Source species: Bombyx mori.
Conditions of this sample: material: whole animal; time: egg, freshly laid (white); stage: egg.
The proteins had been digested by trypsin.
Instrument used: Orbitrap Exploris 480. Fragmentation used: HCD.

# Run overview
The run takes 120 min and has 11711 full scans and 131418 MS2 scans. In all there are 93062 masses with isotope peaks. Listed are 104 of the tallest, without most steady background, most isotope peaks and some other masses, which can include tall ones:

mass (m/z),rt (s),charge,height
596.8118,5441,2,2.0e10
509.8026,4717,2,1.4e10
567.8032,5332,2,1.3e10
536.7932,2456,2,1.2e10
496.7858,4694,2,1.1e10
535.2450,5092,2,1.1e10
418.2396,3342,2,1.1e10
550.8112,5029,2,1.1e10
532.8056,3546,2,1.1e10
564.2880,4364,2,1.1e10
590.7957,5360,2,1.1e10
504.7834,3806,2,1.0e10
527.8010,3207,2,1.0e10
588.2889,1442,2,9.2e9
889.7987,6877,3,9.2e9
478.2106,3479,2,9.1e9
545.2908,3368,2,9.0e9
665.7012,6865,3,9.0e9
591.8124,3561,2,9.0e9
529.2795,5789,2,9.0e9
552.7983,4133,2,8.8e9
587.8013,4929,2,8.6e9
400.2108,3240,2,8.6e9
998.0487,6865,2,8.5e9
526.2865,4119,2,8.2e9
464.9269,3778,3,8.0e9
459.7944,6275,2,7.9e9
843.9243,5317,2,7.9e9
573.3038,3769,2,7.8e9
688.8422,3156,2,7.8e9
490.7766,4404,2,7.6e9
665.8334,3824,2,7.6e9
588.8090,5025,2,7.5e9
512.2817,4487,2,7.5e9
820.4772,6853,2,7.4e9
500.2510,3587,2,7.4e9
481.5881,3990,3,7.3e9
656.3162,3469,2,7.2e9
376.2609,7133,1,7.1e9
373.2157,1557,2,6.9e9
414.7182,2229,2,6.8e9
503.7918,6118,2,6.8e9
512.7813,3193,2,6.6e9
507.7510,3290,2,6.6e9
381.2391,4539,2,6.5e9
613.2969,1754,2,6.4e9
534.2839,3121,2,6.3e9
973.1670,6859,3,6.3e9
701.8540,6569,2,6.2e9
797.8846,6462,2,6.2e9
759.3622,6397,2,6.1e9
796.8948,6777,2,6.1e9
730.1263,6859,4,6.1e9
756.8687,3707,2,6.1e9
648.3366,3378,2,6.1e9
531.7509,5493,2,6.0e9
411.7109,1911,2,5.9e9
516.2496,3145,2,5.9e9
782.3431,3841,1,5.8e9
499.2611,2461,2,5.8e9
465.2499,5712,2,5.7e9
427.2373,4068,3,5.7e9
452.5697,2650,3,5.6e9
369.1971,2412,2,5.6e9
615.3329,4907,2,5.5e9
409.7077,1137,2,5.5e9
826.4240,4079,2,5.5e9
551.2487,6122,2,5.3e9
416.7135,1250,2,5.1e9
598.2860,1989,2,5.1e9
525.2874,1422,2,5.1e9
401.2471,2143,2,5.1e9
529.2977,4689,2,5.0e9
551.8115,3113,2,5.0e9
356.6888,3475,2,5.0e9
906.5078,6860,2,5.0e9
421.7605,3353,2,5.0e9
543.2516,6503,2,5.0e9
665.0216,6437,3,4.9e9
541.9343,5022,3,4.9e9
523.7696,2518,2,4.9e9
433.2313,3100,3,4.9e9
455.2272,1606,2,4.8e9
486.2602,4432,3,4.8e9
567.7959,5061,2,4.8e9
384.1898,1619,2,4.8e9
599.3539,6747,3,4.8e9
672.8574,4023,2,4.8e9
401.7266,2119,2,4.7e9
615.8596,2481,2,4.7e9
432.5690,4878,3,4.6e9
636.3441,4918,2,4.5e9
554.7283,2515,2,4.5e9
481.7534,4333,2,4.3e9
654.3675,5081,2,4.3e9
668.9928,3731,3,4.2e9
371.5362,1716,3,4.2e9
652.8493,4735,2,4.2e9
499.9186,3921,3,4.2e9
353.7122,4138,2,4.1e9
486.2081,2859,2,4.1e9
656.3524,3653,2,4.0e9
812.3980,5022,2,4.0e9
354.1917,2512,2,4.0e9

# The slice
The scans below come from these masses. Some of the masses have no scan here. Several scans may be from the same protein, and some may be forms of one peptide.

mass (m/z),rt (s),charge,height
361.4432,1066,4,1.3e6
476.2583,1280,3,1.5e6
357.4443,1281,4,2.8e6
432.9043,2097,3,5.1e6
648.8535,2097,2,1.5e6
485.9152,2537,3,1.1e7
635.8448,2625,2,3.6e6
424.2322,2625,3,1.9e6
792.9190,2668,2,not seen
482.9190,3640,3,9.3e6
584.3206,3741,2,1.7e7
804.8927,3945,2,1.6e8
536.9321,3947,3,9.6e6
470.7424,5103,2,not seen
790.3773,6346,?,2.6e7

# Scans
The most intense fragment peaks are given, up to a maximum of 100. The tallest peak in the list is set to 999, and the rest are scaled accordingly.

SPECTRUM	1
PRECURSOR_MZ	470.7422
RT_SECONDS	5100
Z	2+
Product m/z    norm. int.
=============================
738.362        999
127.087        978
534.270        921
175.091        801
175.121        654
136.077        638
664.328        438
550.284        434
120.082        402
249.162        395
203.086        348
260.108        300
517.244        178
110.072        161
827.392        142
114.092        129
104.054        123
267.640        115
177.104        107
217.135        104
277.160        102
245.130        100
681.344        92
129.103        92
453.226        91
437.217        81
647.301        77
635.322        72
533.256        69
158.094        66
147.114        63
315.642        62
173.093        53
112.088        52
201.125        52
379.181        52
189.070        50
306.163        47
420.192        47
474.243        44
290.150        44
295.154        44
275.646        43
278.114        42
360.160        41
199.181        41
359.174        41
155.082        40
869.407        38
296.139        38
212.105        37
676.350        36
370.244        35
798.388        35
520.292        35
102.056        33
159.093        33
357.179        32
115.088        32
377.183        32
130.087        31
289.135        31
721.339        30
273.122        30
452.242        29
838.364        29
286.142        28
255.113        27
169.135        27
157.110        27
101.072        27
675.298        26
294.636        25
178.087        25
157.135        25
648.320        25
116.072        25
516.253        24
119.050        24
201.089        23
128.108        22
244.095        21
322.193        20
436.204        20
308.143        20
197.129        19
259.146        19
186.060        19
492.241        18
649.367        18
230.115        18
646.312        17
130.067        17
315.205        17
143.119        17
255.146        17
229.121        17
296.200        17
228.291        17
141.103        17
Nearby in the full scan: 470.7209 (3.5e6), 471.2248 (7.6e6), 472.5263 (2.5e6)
Matched peaks: immonium M = 104.05 | immonium R-17 = 112.09 | immonium F = 120.08 | immonium Y = 136.08 | y_1-18 = 157.11 | y_1-17 = 158.09 | y_1 = 175.12 | a_2 = 249.16 | b_2-18 = 259.15 | y_4(2+) = 275.65 | y_2-17 = 289.14 | y_2 = 306.16 | NPF internal = 359.17 | y_3-17 = 436.20 | y_3 = 453.23 | y_4-17 = 533.26 | y_4 = 550.28 | b_5 = 635.32 | y_5-17 = 647.30 | y_5 = 664.33 | y_6 = 827.39
Putative peptide: LYNPFMR
Match confidence: 99%
Protein: hydroxyacylglutathione hydrolase (A0A8R2AR54)

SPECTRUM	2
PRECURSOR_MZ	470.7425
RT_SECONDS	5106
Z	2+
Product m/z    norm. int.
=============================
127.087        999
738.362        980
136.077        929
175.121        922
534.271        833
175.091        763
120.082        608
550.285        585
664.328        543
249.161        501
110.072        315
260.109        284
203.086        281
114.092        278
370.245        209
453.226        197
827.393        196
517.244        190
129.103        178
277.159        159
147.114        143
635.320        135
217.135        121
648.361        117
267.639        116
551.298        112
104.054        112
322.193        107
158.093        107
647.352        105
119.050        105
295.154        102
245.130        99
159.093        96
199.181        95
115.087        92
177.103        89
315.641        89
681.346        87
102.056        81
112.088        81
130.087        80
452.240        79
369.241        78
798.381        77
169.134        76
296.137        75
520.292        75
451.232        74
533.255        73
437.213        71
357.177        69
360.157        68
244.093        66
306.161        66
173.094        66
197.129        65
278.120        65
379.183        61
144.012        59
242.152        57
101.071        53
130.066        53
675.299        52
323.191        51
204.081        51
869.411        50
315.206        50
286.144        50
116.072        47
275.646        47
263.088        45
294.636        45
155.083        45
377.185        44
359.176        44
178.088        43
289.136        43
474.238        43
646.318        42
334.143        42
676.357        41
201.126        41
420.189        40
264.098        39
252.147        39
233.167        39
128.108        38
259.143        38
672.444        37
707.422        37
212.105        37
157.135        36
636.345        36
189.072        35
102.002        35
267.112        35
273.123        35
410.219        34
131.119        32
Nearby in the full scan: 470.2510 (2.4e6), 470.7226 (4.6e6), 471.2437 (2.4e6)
The same precursor as scan 1 and at about the same time. The peaks in common include that scan's b_5, y_1, y_2, y_3, y_4, y_4(2+), y_5 and y_6.
Matched peaks: immonium M = 104.05 | immonium R-17 = 112.09 | immonium F = 120.08 | immonium Y = 136.08 | y_1-17 = 158.09 | y_1 = 175.12 | a_2 = 249.16 | b_2-18 = 259.14 | y_4(2+) = 275.65 | b_2 = 277.16 | y_2-17 = 289.14 | y_2 = 306.16 | NPF internal = 359.18 | y_3 = 453.23 | y_4-17 = 533.26 | y_4 = 550.29 | b_5 = 635.32 | y_5 = 664.33 | y_6 = 827.39
Putative peptide: LYNPFMR
Match confidence: 99%
Protein: hydroxyacylglutathione hydrolase (A0A8R2AR54)

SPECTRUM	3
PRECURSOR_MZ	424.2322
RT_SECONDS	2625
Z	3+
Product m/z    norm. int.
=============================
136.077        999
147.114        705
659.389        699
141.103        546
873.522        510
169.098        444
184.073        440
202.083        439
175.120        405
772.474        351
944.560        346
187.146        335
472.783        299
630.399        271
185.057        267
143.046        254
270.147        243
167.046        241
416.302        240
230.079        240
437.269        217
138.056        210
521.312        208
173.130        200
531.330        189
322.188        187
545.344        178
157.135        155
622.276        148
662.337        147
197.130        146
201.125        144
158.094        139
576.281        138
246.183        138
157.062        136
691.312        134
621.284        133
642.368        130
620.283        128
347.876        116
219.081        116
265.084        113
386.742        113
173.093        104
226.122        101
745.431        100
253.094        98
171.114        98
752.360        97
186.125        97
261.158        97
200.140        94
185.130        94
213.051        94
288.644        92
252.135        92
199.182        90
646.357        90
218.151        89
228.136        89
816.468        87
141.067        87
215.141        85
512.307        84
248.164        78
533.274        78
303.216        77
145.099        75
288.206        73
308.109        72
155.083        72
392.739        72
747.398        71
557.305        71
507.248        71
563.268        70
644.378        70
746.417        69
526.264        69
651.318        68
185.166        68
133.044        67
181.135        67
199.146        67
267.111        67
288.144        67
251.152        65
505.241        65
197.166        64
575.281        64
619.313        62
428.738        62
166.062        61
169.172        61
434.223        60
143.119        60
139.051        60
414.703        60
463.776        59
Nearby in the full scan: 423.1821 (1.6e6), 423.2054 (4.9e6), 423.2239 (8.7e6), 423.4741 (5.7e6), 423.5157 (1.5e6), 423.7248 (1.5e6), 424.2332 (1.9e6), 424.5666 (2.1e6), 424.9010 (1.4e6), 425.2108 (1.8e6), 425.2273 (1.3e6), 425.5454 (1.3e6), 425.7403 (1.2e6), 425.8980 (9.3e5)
Matched peaks: y_1 = 147.11 | y_3-17(2+) = 200.14 | a_2 = 202.08 | b_2-17 = 213.05 | b_2 = 230.08 | PAT-18 internal = 252.14 | PAT internal = 270.15 | y_2 = 303.22 | y_9(3+) = 347.88 | y_6(2+) = 386.74 | y_3 = 416.30 | y_7(2+) = 437.27 | y_8-18(2+) = 463.78 | y_8(2+) = 472.78 | y_9-18(2+) = 512.31 | y_9(2+) = 521.31 | y_4 = 545.34 | y_5-17 = 642.37 | y_5 = 659.39 | y_6 = 772.47 | y_7 = 873.52 | y_8 = 944.56
Putative peptide: NDPATINELRK
Match confidence: 99%
Protein: Ras-like GTP-binding protein Rho1 (A0A8R2AQ94)

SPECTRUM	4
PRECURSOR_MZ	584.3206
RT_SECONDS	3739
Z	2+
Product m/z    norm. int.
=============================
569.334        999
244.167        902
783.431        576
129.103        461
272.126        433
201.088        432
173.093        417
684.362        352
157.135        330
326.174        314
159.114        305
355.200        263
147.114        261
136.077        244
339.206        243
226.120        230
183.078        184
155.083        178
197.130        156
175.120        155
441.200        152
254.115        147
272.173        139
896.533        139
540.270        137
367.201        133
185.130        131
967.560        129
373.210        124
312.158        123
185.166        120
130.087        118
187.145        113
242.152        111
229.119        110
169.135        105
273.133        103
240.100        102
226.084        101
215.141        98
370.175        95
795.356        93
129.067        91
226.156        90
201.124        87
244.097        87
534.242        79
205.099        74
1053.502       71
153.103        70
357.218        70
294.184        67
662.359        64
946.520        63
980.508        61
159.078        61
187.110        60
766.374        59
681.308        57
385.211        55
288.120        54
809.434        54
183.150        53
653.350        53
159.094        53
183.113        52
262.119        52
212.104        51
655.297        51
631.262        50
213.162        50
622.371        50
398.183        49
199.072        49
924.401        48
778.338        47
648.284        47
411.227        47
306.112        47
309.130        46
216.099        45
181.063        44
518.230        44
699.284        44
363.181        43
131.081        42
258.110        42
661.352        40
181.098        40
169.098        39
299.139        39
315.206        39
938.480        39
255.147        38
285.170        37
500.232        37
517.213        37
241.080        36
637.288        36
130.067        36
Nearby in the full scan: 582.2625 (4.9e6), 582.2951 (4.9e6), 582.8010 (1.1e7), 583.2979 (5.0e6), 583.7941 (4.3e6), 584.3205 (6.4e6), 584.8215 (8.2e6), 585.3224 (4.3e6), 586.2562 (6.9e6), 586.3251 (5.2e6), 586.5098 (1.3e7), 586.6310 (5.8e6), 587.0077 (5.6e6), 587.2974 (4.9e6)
Matched peaks: y_1-18 = 129.10 | y_1-17 = 130.09 | y_1 = 147.11 | AI-28 internal = 157.14 | PV-28 internal = 169.14 | a_2 = 173.09 | b_2-18 = 183.08 | AI internal = 185.13 | IV-28 internal = 185.17 | PV internal = 197.13 | b_2 = 201.09 | VE-28 internal = 201.12 | IV internal = 213.16 | y_2-18 = 226.16 | VE internal = 229.12 | y_2 = 244.17 | b_3-18 = 254.12 | b_3 = 272.13 | y_5(2+) = 285.17 | VDP internal = 312.16 | PVE internal = 326.17 | y_3-18 = 355.20 | a_4 = 357.22 | b_4-18 = 367.20 | y_3 = 373.21 | b_4 = 385.21 | VDPV internal = 411.23 | DPVE internal = 441.20 | y_5 = 569.33 | y_6 = 684.36 | y_7 = 783.43 | y_9 = 967.56
Putative peptide: EAAIVDPVEPK
Match confidence: 99%
Protein: hydroxyacylglutathione hydrolase (A0A8R2AR54)

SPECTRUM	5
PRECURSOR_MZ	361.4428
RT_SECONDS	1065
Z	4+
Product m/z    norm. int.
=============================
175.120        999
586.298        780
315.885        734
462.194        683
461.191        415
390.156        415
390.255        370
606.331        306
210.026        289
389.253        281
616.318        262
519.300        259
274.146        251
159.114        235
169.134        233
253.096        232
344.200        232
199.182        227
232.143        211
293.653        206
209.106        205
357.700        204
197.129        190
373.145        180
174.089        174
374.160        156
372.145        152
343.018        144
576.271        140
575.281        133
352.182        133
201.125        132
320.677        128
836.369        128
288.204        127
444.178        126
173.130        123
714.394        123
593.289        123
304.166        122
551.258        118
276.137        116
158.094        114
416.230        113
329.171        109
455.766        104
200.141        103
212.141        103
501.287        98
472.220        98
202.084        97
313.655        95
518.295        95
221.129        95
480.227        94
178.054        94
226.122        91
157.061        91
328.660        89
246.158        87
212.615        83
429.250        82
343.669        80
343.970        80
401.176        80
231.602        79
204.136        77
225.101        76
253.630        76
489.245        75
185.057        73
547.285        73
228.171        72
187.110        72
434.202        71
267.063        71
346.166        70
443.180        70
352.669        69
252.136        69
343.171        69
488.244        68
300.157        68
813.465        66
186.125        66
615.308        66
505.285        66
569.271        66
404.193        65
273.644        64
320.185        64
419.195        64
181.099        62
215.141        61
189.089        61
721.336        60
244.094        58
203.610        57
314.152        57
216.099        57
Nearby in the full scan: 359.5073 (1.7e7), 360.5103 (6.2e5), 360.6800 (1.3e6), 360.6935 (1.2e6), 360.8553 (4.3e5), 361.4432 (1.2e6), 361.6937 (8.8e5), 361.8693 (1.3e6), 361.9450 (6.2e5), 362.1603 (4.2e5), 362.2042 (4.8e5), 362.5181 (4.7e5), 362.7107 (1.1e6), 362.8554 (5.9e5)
Matched peaks: y_1-17 = 158.09 | y_1 = 175.12 | y_3(2+) = 181.10 | b_2-64 = 212.14 | y_2 = 232.14 | b_2 = 276.14 | y_5(2+) = 293.65 | y_3-18 = 343.17 | y_6(2+) = 357.70 | b_3 = 404.19 | y_8(2+) = 455.77 | y_4-17 = 472.22 | y_4 = 489.25 | y_5-17 = 569.27 | y_5 = 586.30 | y_6 = 714.39 | y_7 = 813.47
Putative peptide: M[Oxidation]KQEPVKPQEGR
Match confidence: 99%
Protein: Ras-like GTP-binding protein Rho1 (A0A8R2AQ94)

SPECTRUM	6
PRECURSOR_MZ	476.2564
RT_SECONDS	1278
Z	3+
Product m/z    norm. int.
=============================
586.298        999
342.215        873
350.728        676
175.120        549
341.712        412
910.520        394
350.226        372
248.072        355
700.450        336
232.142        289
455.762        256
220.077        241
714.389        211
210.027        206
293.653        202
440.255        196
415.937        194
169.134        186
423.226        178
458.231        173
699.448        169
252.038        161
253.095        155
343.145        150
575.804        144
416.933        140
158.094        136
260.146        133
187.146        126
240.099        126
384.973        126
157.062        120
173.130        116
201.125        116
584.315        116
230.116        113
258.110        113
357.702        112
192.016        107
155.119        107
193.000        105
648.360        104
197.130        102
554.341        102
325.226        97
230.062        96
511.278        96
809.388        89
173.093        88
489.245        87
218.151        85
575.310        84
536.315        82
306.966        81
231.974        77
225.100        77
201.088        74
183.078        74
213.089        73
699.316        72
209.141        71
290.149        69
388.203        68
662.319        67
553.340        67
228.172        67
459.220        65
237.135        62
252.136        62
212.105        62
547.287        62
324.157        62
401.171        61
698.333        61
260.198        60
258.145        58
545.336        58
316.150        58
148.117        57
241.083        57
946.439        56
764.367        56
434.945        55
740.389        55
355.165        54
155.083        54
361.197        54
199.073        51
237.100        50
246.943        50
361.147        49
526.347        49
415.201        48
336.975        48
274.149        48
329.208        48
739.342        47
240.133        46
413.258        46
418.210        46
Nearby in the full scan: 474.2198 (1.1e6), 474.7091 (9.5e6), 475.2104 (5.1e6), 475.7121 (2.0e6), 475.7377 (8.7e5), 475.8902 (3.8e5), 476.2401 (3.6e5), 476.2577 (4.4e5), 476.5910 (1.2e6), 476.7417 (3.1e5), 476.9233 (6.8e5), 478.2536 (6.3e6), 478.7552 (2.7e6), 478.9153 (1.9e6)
Relative to scan 5, this peptide measures about 15.99 Da lighter. Shared peaks include scan 5's y_1, y_2, y_4, y_5, y_5(2+), y_6, y_6(2+) and y_8(2+). Moved by the same mass: scan 5's b_2 to 260.15, b_3 to 388.20.
Matched peaks: y_1-17 = 158.09 | y_1 = 175.12 | y_2 = 232.14 | b_2 = 260.15 | y_5(2+) = 293.65 | PVK internal = 325.23 | QEP internal = 355.17 | y_6(2+) = 357.70 | b_3 = 388.20 | y_8(2+) = 455.76 | y_4 = 489.25 | y_9-18(2+) = 511.28 | y_10-18(2+) = 575.31 | y_10-17(2+) = 575.80 | y_10(2+) = 584.32 | y_5 = 586.30 | y_11(2+) = 648.36 | y_6 = 714.39 | y_8 = 910.52
Putative peptide: MKQEPVKPQEGR
Match confidence: 99%
Protein: Ras-like GTP-binding protein Rho1 (A0A8R2AQ94)

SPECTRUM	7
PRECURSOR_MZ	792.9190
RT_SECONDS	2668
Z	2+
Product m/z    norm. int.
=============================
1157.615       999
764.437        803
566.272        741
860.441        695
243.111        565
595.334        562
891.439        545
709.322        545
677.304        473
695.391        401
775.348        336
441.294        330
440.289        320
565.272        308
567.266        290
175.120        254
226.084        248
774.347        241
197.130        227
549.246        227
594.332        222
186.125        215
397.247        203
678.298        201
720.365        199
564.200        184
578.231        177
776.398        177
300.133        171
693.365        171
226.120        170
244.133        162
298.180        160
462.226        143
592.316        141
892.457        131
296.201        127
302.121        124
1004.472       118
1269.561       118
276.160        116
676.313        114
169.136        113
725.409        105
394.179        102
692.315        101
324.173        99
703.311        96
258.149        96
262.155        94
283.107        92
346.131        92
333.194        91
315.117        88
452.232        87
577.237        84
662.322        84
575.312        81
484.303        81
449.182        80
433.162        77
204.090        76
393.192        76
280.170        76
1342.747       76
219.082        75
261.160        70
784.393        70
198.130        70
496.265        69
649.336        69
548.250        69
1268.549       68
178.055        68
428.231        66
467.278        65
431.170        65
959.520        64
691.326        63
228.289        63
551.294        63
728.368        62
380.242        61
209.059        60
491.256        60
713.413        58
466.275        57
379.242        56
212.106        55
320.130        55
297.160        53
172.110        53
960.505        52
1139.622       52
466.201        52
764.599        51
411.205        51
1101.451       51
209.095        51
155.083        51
Matched peaks: b_2-17 = 226.08 | b_2 = 243.11 | y_2-18 = 258.15 | y_2 = 276.16 | PTV-18 internal = 280.17 | b_3-17 = 283.11 | PTV internal = 298.18 | b_3 = 300.13 | b_4-17 = 411.21 | b_4 = 428.23 | y_4 = 462.23 | y_5 = 575.31 | b_7 = 725.41 | prec-17(2+) = 784.39 | y_8 = 860.44 | b_9-17 = 892.46 | y_9 = 959.52 | y_11-18 = 1139.62 | y_11 = 1157.62 | y_13 = 1342.75
Putative peptide: NQGKPTVPSTIGEEK
Match confidence: 99%
Protein: hydroxyacylglutathione hydrolase (A0A8R2AR54)

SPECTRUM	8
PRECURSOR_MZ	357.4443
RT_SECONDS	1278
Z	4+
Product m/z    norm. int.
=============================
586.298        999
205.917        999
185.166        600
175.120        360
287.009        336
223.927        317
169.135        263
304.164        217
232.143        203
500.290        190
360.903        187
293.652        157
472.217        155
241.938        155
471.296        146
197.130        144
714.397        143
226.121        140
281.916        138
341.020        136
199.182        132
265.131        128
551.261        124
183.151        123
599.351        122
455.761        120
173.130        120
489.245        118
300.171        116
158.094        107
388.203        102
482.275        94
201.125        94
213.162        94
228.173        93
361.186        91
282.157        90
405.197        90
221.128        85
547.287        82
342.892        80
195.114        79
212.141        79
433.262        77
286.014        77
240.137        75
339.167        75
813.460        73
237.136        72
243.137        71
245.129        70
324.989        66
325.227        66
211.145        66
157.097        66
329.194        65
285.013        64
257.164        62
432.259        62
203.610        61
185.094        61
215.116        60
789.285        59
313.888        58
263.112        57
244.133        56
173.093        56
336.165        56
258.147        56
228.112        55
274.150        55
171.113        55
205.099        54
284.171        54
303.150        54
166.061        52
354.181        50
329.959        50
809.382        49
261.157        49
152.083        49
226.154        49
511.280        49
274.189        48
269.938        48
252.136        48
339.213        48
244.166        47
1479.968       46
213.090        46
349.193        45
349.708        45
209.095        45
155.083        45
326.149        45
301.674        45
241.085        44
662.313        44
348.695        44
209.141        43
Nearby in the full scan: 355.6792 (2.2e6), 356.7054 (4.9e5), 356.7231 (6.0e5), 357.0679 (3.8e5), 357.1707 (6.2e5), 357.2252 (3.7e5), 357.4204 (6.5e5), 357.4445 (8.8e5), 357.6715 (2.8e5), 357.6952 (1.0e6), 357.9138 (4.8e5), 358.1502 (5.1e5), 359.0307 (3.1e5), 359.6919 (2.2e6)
Same neutral mass as scan 6, in a different charge state and at about the same time. Shared peaks include that scan's b_3, y_1, y_2, y_4, y_5, y_5(2+), y_6 and y_8(2+).
Matched peaks: y_1-17 = 158.09 | y_1 = 175.12 | y_2-17 = 215.12 | y_2 = 232.14 | y_4(2+) = 245.13 | y_5(2+) = 293.65 | PVK internal = 325.23 | y_6-18(2+) = 348.70 | y_6-17(2+) = 349.19 | y_3 = 361.19 | b_3 = 388.20 | y_8(2+) = 455.76 | y_4-17 = 472.22 | y_4 = 489.25 | y_9-18(2+) = 511.28 | y_5 = 586.30 | y_6 = 714.40 | y_7 = 813.46
Putative peptide: MKQEPVKPQEGR
Match confidence: 99%
Protein: Ras-like GTP-binding protein Rho1 (A0A8R2AQ94)

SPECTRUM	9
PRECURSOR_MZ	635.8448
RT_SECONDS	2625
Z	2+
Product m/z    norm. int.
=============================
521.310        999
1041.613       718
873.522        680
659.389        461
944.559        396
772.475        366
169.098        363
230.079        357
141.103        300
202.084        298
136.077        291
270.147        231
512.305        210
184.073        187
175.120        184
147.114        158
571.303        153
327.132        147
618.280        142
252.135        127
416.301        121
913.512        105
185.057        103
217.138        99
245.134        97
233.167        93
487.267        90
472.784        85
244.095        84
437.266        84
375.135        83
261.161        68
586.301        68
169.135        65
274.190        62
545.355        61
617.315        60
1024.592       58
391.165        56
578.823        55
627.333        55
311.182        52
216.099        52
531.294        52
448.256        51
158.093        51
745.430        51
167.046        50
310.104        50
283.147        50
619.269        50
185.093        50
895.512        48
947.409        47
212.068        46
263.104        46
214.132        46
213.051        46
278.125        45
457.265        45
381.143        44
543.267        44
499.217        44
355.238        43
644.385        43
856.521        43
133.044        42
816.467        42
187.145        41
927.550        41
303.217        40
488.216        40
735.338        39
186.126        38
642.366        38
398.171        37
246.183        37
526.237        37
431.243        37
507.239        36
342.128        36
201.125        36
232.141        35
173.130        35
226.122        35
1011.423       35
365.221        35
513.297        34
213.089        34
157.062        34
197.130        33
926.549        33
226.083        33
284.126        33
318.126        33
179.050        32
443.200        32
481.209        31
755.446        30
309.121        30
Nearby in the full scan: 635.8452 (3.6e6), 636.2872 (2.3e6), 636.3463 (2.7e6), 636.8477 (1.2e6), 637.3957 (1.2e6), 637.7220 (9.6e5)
The same neutral mass as scan 3, at another charge and at about the same time. Recurring here: scan 3's y_3, y_5, y_6, y_7, y_7(2+), y_8, y_8(2+) and y_9(2+).
Matched peaks: PA-28 internal = 141.10 | y_1 = 147.11 | PA internal = 169.10 | DP-28 internal = 185.09 | a_2 = 202.08 | b_2-18 = 212.07 | b_2-17 = 213.05 | DP internal = 213.09 | NE-28 internal = 216.10 | NE-18 internal = 226.08 | b_2 = 230.08 | NE internal = 244.10 | PAT-18 internal = 252.14 | PAT internal = 270.15 | DPA internal = 284.13 | y_2 = 303.22 | b_3-18 = 309.12 | b_3-17 = 310.10 | b_3 = 327.13 | b_4-17 = 381.14 | b_4 = 398.17 | y_3 = 416.30 | y_7(2+) = 437.27 | y_8(2+) = 472.78 | b_5-18 = 481.21 | b_5 = 499.22 | y_9-18(2+) = 512.31 | y_9(2+) = 521.31 | y_10(2+) = 578.82 | prec-17(2+) = 627.33 | y_5-17 = 642.37 | y_5 = 659.39 | y_6-17 = 755.45 | y_6 = 772.48 | y_7 = 873.52 | y_8-18 = 926.55 | y_8 = 944.56 | y_9-17 = 1024.59 | y_9 = 1041.61
Putative peptide: NDPATINELRK
Match confidence: 99%
Protein: Ras-like GTP-binding protein Rho1 (A0A8R2AQ94)

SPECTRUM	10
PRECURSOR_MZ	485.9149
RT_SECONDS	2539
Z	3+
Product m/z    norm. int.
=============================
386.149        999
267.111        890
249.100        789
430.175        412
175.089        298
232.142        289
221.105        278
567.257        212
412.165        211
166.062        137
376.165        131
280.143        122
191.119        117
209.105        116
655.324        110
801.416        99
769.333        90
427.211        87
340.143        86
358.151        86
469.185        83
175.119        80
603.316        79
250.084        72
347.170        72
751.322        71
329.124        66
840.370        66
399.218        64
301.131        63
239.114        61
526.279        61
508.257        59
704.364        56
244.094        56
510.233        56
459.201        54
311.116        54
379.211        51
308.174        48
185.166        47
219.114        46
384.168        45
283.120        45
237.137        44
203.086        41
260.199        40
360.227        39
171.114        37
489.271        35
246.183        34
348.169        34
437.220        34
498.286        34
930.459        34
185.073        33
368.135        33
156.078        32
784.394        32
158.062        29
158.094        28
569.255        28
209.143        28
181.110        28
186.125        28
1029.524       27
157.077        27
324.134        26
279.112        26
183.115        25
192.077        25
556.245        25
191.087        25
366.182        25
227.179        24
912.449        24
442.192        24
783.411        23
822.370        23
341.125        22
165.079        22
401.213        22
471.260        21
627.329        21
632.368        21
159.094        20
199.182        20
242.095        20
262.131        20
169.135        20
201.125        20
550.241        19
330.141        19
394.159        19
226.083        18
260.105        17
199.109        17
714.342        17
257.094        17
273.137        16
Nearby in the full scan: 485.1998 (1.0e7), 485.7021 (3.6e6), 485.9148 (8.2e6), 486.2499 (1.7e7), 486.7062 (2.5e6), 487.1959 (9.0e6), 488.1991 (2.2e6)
Matched peaks: a_2 = 191.12 | b_2 = 219.11 | y_2 = 246.18 | y_3 = 360.23 | a_4 = 399.22 | y_7(2+) = 401.21 | b_4 = 427.21 | y_4-18 = 471.26 | y_4 = 489.27 | a_5 = 498.29 | b_5 = 526.28 | y_5 = 603.32 | a_6 = 627.33 | b_6 = 655.32 | y_6 = 704.36 | y_7-18 = 783.41 | y_7-17 = 784.39 | y_7 = 801.42 | y_8-18 = 912.45 | y_8 = 930.46 | y_9 = 1029.52
Putative peptide: FAAHVEPTNENVK
Match confidence: 90%
Protein: hydroxyacylglutathione hydrolase (A0A8R2AR54)

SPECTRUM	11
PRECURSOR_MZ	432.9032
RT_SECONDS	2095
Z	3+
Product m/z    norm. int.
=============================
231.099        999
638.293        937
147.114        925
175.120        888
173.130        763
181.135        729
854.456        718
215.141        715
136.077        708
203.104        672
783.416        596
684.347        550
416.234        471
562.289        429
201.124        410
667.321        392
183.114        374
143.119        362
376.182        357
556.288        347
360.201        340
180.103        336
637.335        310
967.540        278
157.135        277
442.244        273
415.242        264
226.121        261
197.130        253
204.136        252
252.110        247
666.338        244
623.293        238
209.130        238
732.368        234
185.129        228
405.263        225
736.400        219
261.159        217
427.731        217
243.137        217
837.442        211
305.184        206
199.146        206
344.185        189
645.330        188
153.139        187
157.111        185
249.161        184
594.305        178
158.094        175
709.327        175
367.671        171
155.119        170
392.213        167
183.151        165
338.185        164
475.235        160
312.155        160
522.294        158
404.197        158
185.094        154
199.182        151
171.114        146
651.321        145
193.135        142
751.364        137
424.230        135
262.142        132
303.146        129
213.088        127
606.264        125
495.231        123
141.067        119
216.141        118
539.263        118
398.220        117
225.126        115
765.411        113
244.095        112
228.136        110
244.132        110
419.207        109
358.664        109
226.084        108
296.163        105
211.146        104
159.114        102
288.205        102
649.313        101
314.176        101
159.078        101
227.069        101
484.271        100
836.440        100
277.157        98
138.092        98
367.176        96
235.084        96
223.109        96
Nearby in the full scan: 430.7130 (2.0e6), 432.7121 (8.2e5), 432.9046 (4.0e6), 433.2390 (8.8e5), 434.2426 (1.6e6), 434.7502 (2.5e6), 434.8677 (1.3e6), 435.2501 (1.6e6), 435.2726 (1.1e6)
Matched peaks: y_1 = 147.11 | a_2 = 173.13 | b_2-18 = 183.11 | b_2 = 201.12 | y_2 = 204.14 | y_3 = 305.18 | b_3-18 = 312.16 | TEL internal = 344.19 | y_7(2+) = 392.21 | y_4-18 = 424.23 | y_8(2+) = 427.73 | y_4 = 442.24 | y_9(2+) = 484.27 | y_5-17 = 539.26 | y_5 = 556.29 | y_6-18 = 666.34 | y_6-17 = 667.32 | y_6 = 684.35 | y_7-18 = 765.41 | y_7 = 783.42 | y_8-18 = 836.44 | y_8 = 854.46 | y_9 = 967.54
Putative peptide: VTELAVQNHTGK
Match confidence: 99%
Protein: hydroxyacylglutathione hydrolase (A0A8R2AR54)

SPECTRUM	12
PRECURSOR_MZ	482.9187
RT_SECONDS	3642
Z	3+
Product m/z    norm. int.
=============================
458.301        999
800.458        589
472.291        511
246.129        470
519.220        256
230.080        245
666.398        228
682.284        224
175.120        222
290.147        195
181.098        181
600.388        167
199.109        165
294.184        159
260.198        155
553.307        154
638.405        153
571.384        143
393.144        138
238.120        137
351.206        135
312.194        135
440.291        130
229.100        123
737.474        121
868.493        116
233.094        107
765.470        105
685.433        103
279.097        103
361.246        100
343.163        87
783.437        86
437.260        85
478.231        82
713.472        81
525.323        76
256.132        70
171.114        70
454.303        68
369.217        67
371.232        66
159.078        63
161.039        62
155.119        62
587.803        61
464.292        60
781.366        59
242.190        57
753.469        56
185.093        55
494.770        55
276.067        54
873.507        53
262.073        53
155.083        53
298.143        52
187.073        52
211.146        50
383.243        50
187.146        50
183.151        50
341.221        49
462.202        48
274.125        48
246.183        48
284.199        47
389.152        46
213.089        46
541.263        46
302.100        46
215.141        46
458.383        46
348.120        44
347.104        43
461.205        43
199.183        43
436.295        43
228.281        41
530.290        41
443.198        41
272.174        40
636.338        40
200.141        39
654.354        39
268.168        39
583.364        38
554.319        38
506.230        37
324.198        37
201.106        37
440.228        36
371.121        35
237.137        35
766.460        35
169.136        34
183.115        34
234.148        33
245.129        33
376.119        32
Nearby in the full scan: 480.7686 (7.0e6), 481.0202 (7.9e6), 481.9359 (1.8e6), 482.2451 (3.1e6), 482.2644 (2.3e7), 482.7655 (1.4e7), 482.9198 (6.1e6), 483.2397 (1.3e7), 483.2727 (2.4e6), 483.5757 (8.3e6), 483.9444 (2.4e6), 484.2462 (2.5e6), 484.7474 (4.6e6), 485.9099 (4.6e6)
Matched peaks: y_1 = 175.12 | y_2 = 290.15 | b_4 = 440.23 | y_4 = 462.20 | y_5 = 519.22 | b_5 = 553.31 | a_6 = 638.41 | b_6 = 666.40 | y_6 = 682.28 | a_7 = 737.47 | b_7 = 765.47
Putative peptide: ERPGLIVYGGDDR
Match confidence: 90%
Protein: hydroxyacylglutathione hydrolase (A0A8R2AR54)

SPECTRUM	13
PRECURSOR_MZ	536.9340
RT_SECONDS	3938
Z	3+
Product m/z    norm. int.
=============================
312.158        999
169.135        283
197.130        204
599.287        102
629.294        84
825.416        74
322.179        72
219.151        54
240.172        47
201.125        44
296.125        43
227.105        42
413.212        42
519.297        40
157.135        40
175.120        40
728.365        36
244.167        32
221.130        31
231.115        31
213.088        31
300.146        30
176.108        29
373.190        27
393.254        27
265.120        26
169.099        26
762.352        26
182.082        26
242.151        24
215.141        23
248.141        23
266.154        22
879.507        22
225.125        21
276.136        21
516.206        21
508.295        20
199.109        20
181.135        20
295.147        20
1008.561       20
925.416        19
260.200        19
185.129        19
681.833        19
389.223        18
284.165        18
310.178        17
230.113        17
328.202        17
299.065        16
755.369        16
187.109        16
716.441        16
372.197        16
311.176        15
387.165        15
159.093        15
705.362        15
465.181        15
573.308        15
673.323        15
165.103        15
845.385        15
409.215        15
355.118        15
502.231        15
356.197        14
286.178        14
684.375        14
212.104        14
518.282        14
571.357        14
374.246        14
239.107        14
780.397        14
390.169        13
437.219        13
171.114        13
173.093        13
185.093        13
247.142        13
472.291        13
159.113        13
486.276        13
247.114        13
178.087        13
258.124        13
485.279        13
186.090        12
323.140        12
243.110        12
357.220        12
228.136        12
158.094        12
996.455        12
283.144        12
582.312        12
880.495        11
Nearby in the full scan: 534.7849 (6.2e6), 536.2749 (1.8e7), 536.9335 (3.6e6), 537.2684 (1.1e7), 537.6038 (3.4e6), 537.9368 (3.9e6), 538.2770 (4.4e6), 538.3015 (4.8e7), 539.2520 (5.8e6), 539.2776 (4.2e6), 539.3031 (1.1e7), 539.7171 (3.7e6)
Matched peaks: a_2 = 219.15 | b_2 = 247.14 | y_2 = 260.20 | y_3-17 = 357.22 | y_3 = 374.25 | y_4-17 = 485.28 | y_9(2+) = 573.31 | y_11-17(2+) = 673.32 | y_11(2+) = 681.83 | y_6 = 716.44 | y_12(2+) = 755.37 | y_7 = 879.51 | y_8 = 1008.56
Putative peptide: VFC[Carbamidomethyl]GHEYTLQNLK
Match confidence: 90%
Protein: hydroxyacylglutathione hydrolase (A0A8R2AR54)

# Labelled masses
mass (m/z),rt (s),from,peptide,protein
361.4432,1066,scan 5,M[Oxidation]KQEPVKPQEGR,Ras-like GTP-binding protein Rho1 (A0A8R2AQ94)
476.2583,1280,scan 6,MKQEPVKPQEGR,Ras-like GTP-binding protein Rho1 (A0A8R2AQ94)
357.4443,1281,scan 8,MKQEPVKPQEGR,Ras-like GTP-binding protein Rho1 (A0A8R2AQ94)
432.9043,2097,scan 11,VTELAVQNHTGK,hydroxyacylglutathione hydrolase (A0A8R2AR54)
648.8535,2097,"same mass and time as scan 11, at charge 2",VTELAVQNHTGK,hydroxyacylglutathione hydrolase (A0A8R2AR54)
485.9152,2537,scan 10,FAAHVEPTNENVK,hydroxyacylglutathione hydrolase (A0A8R2AR54)
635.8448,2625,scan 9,NDPATINELRK,Ras-like GTP-binding protein Rho1 (A0A8R2AQ94)
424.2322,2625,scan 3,NDPATINELRK,Ras-like GTP-binding protein Rho1 (A0A8R2AQ94)
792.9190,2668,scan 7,NQGKPTVPSTIGEEK,hydroxyacylglutathione hydrolase (A0A8R2AR54)
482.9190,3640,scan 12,ERPGLIVYGGDDR,hydroxyacylglutathione hydrolase (A0A8R2AR54)
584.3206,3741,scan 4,EAAIVDPVEPK,hydroxyacylglutathione hydrolase (A0A8R2AR54)
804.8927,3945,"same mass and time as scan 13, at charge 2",VFC[Carbamidomethyl]GHEYTLQNLK,hydroxyacylglutathione hydrolase (A0A8R2AR54)
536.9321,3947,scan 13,VFC[Carbamidomethyl]GHEYTLQNLK,hydroxyacylglutathione hydrolase (A0A8R2AR54)
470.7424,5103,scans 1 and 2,LYNPFMR,hydroxyacylglutathione hydrolase (A0A8R2AR54)
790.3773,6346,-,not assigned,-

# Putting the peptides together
- Scans 1, 2, 4, 7, 10, 11, 12 and 13: 7 peptides of hydroxyacylglutathione hydrolase (A0A8R2AR54). These scans cover residues 67-77, 112-124, 211-236 and 247-280 of its 298 residues.
- Scans 3, 5, 6, 8 and 9: 2 peptides of Ras-like GTP-binding protein Rho1 (A0A8R2AQ94). These scans cover residues 135-157 of its 204 residues.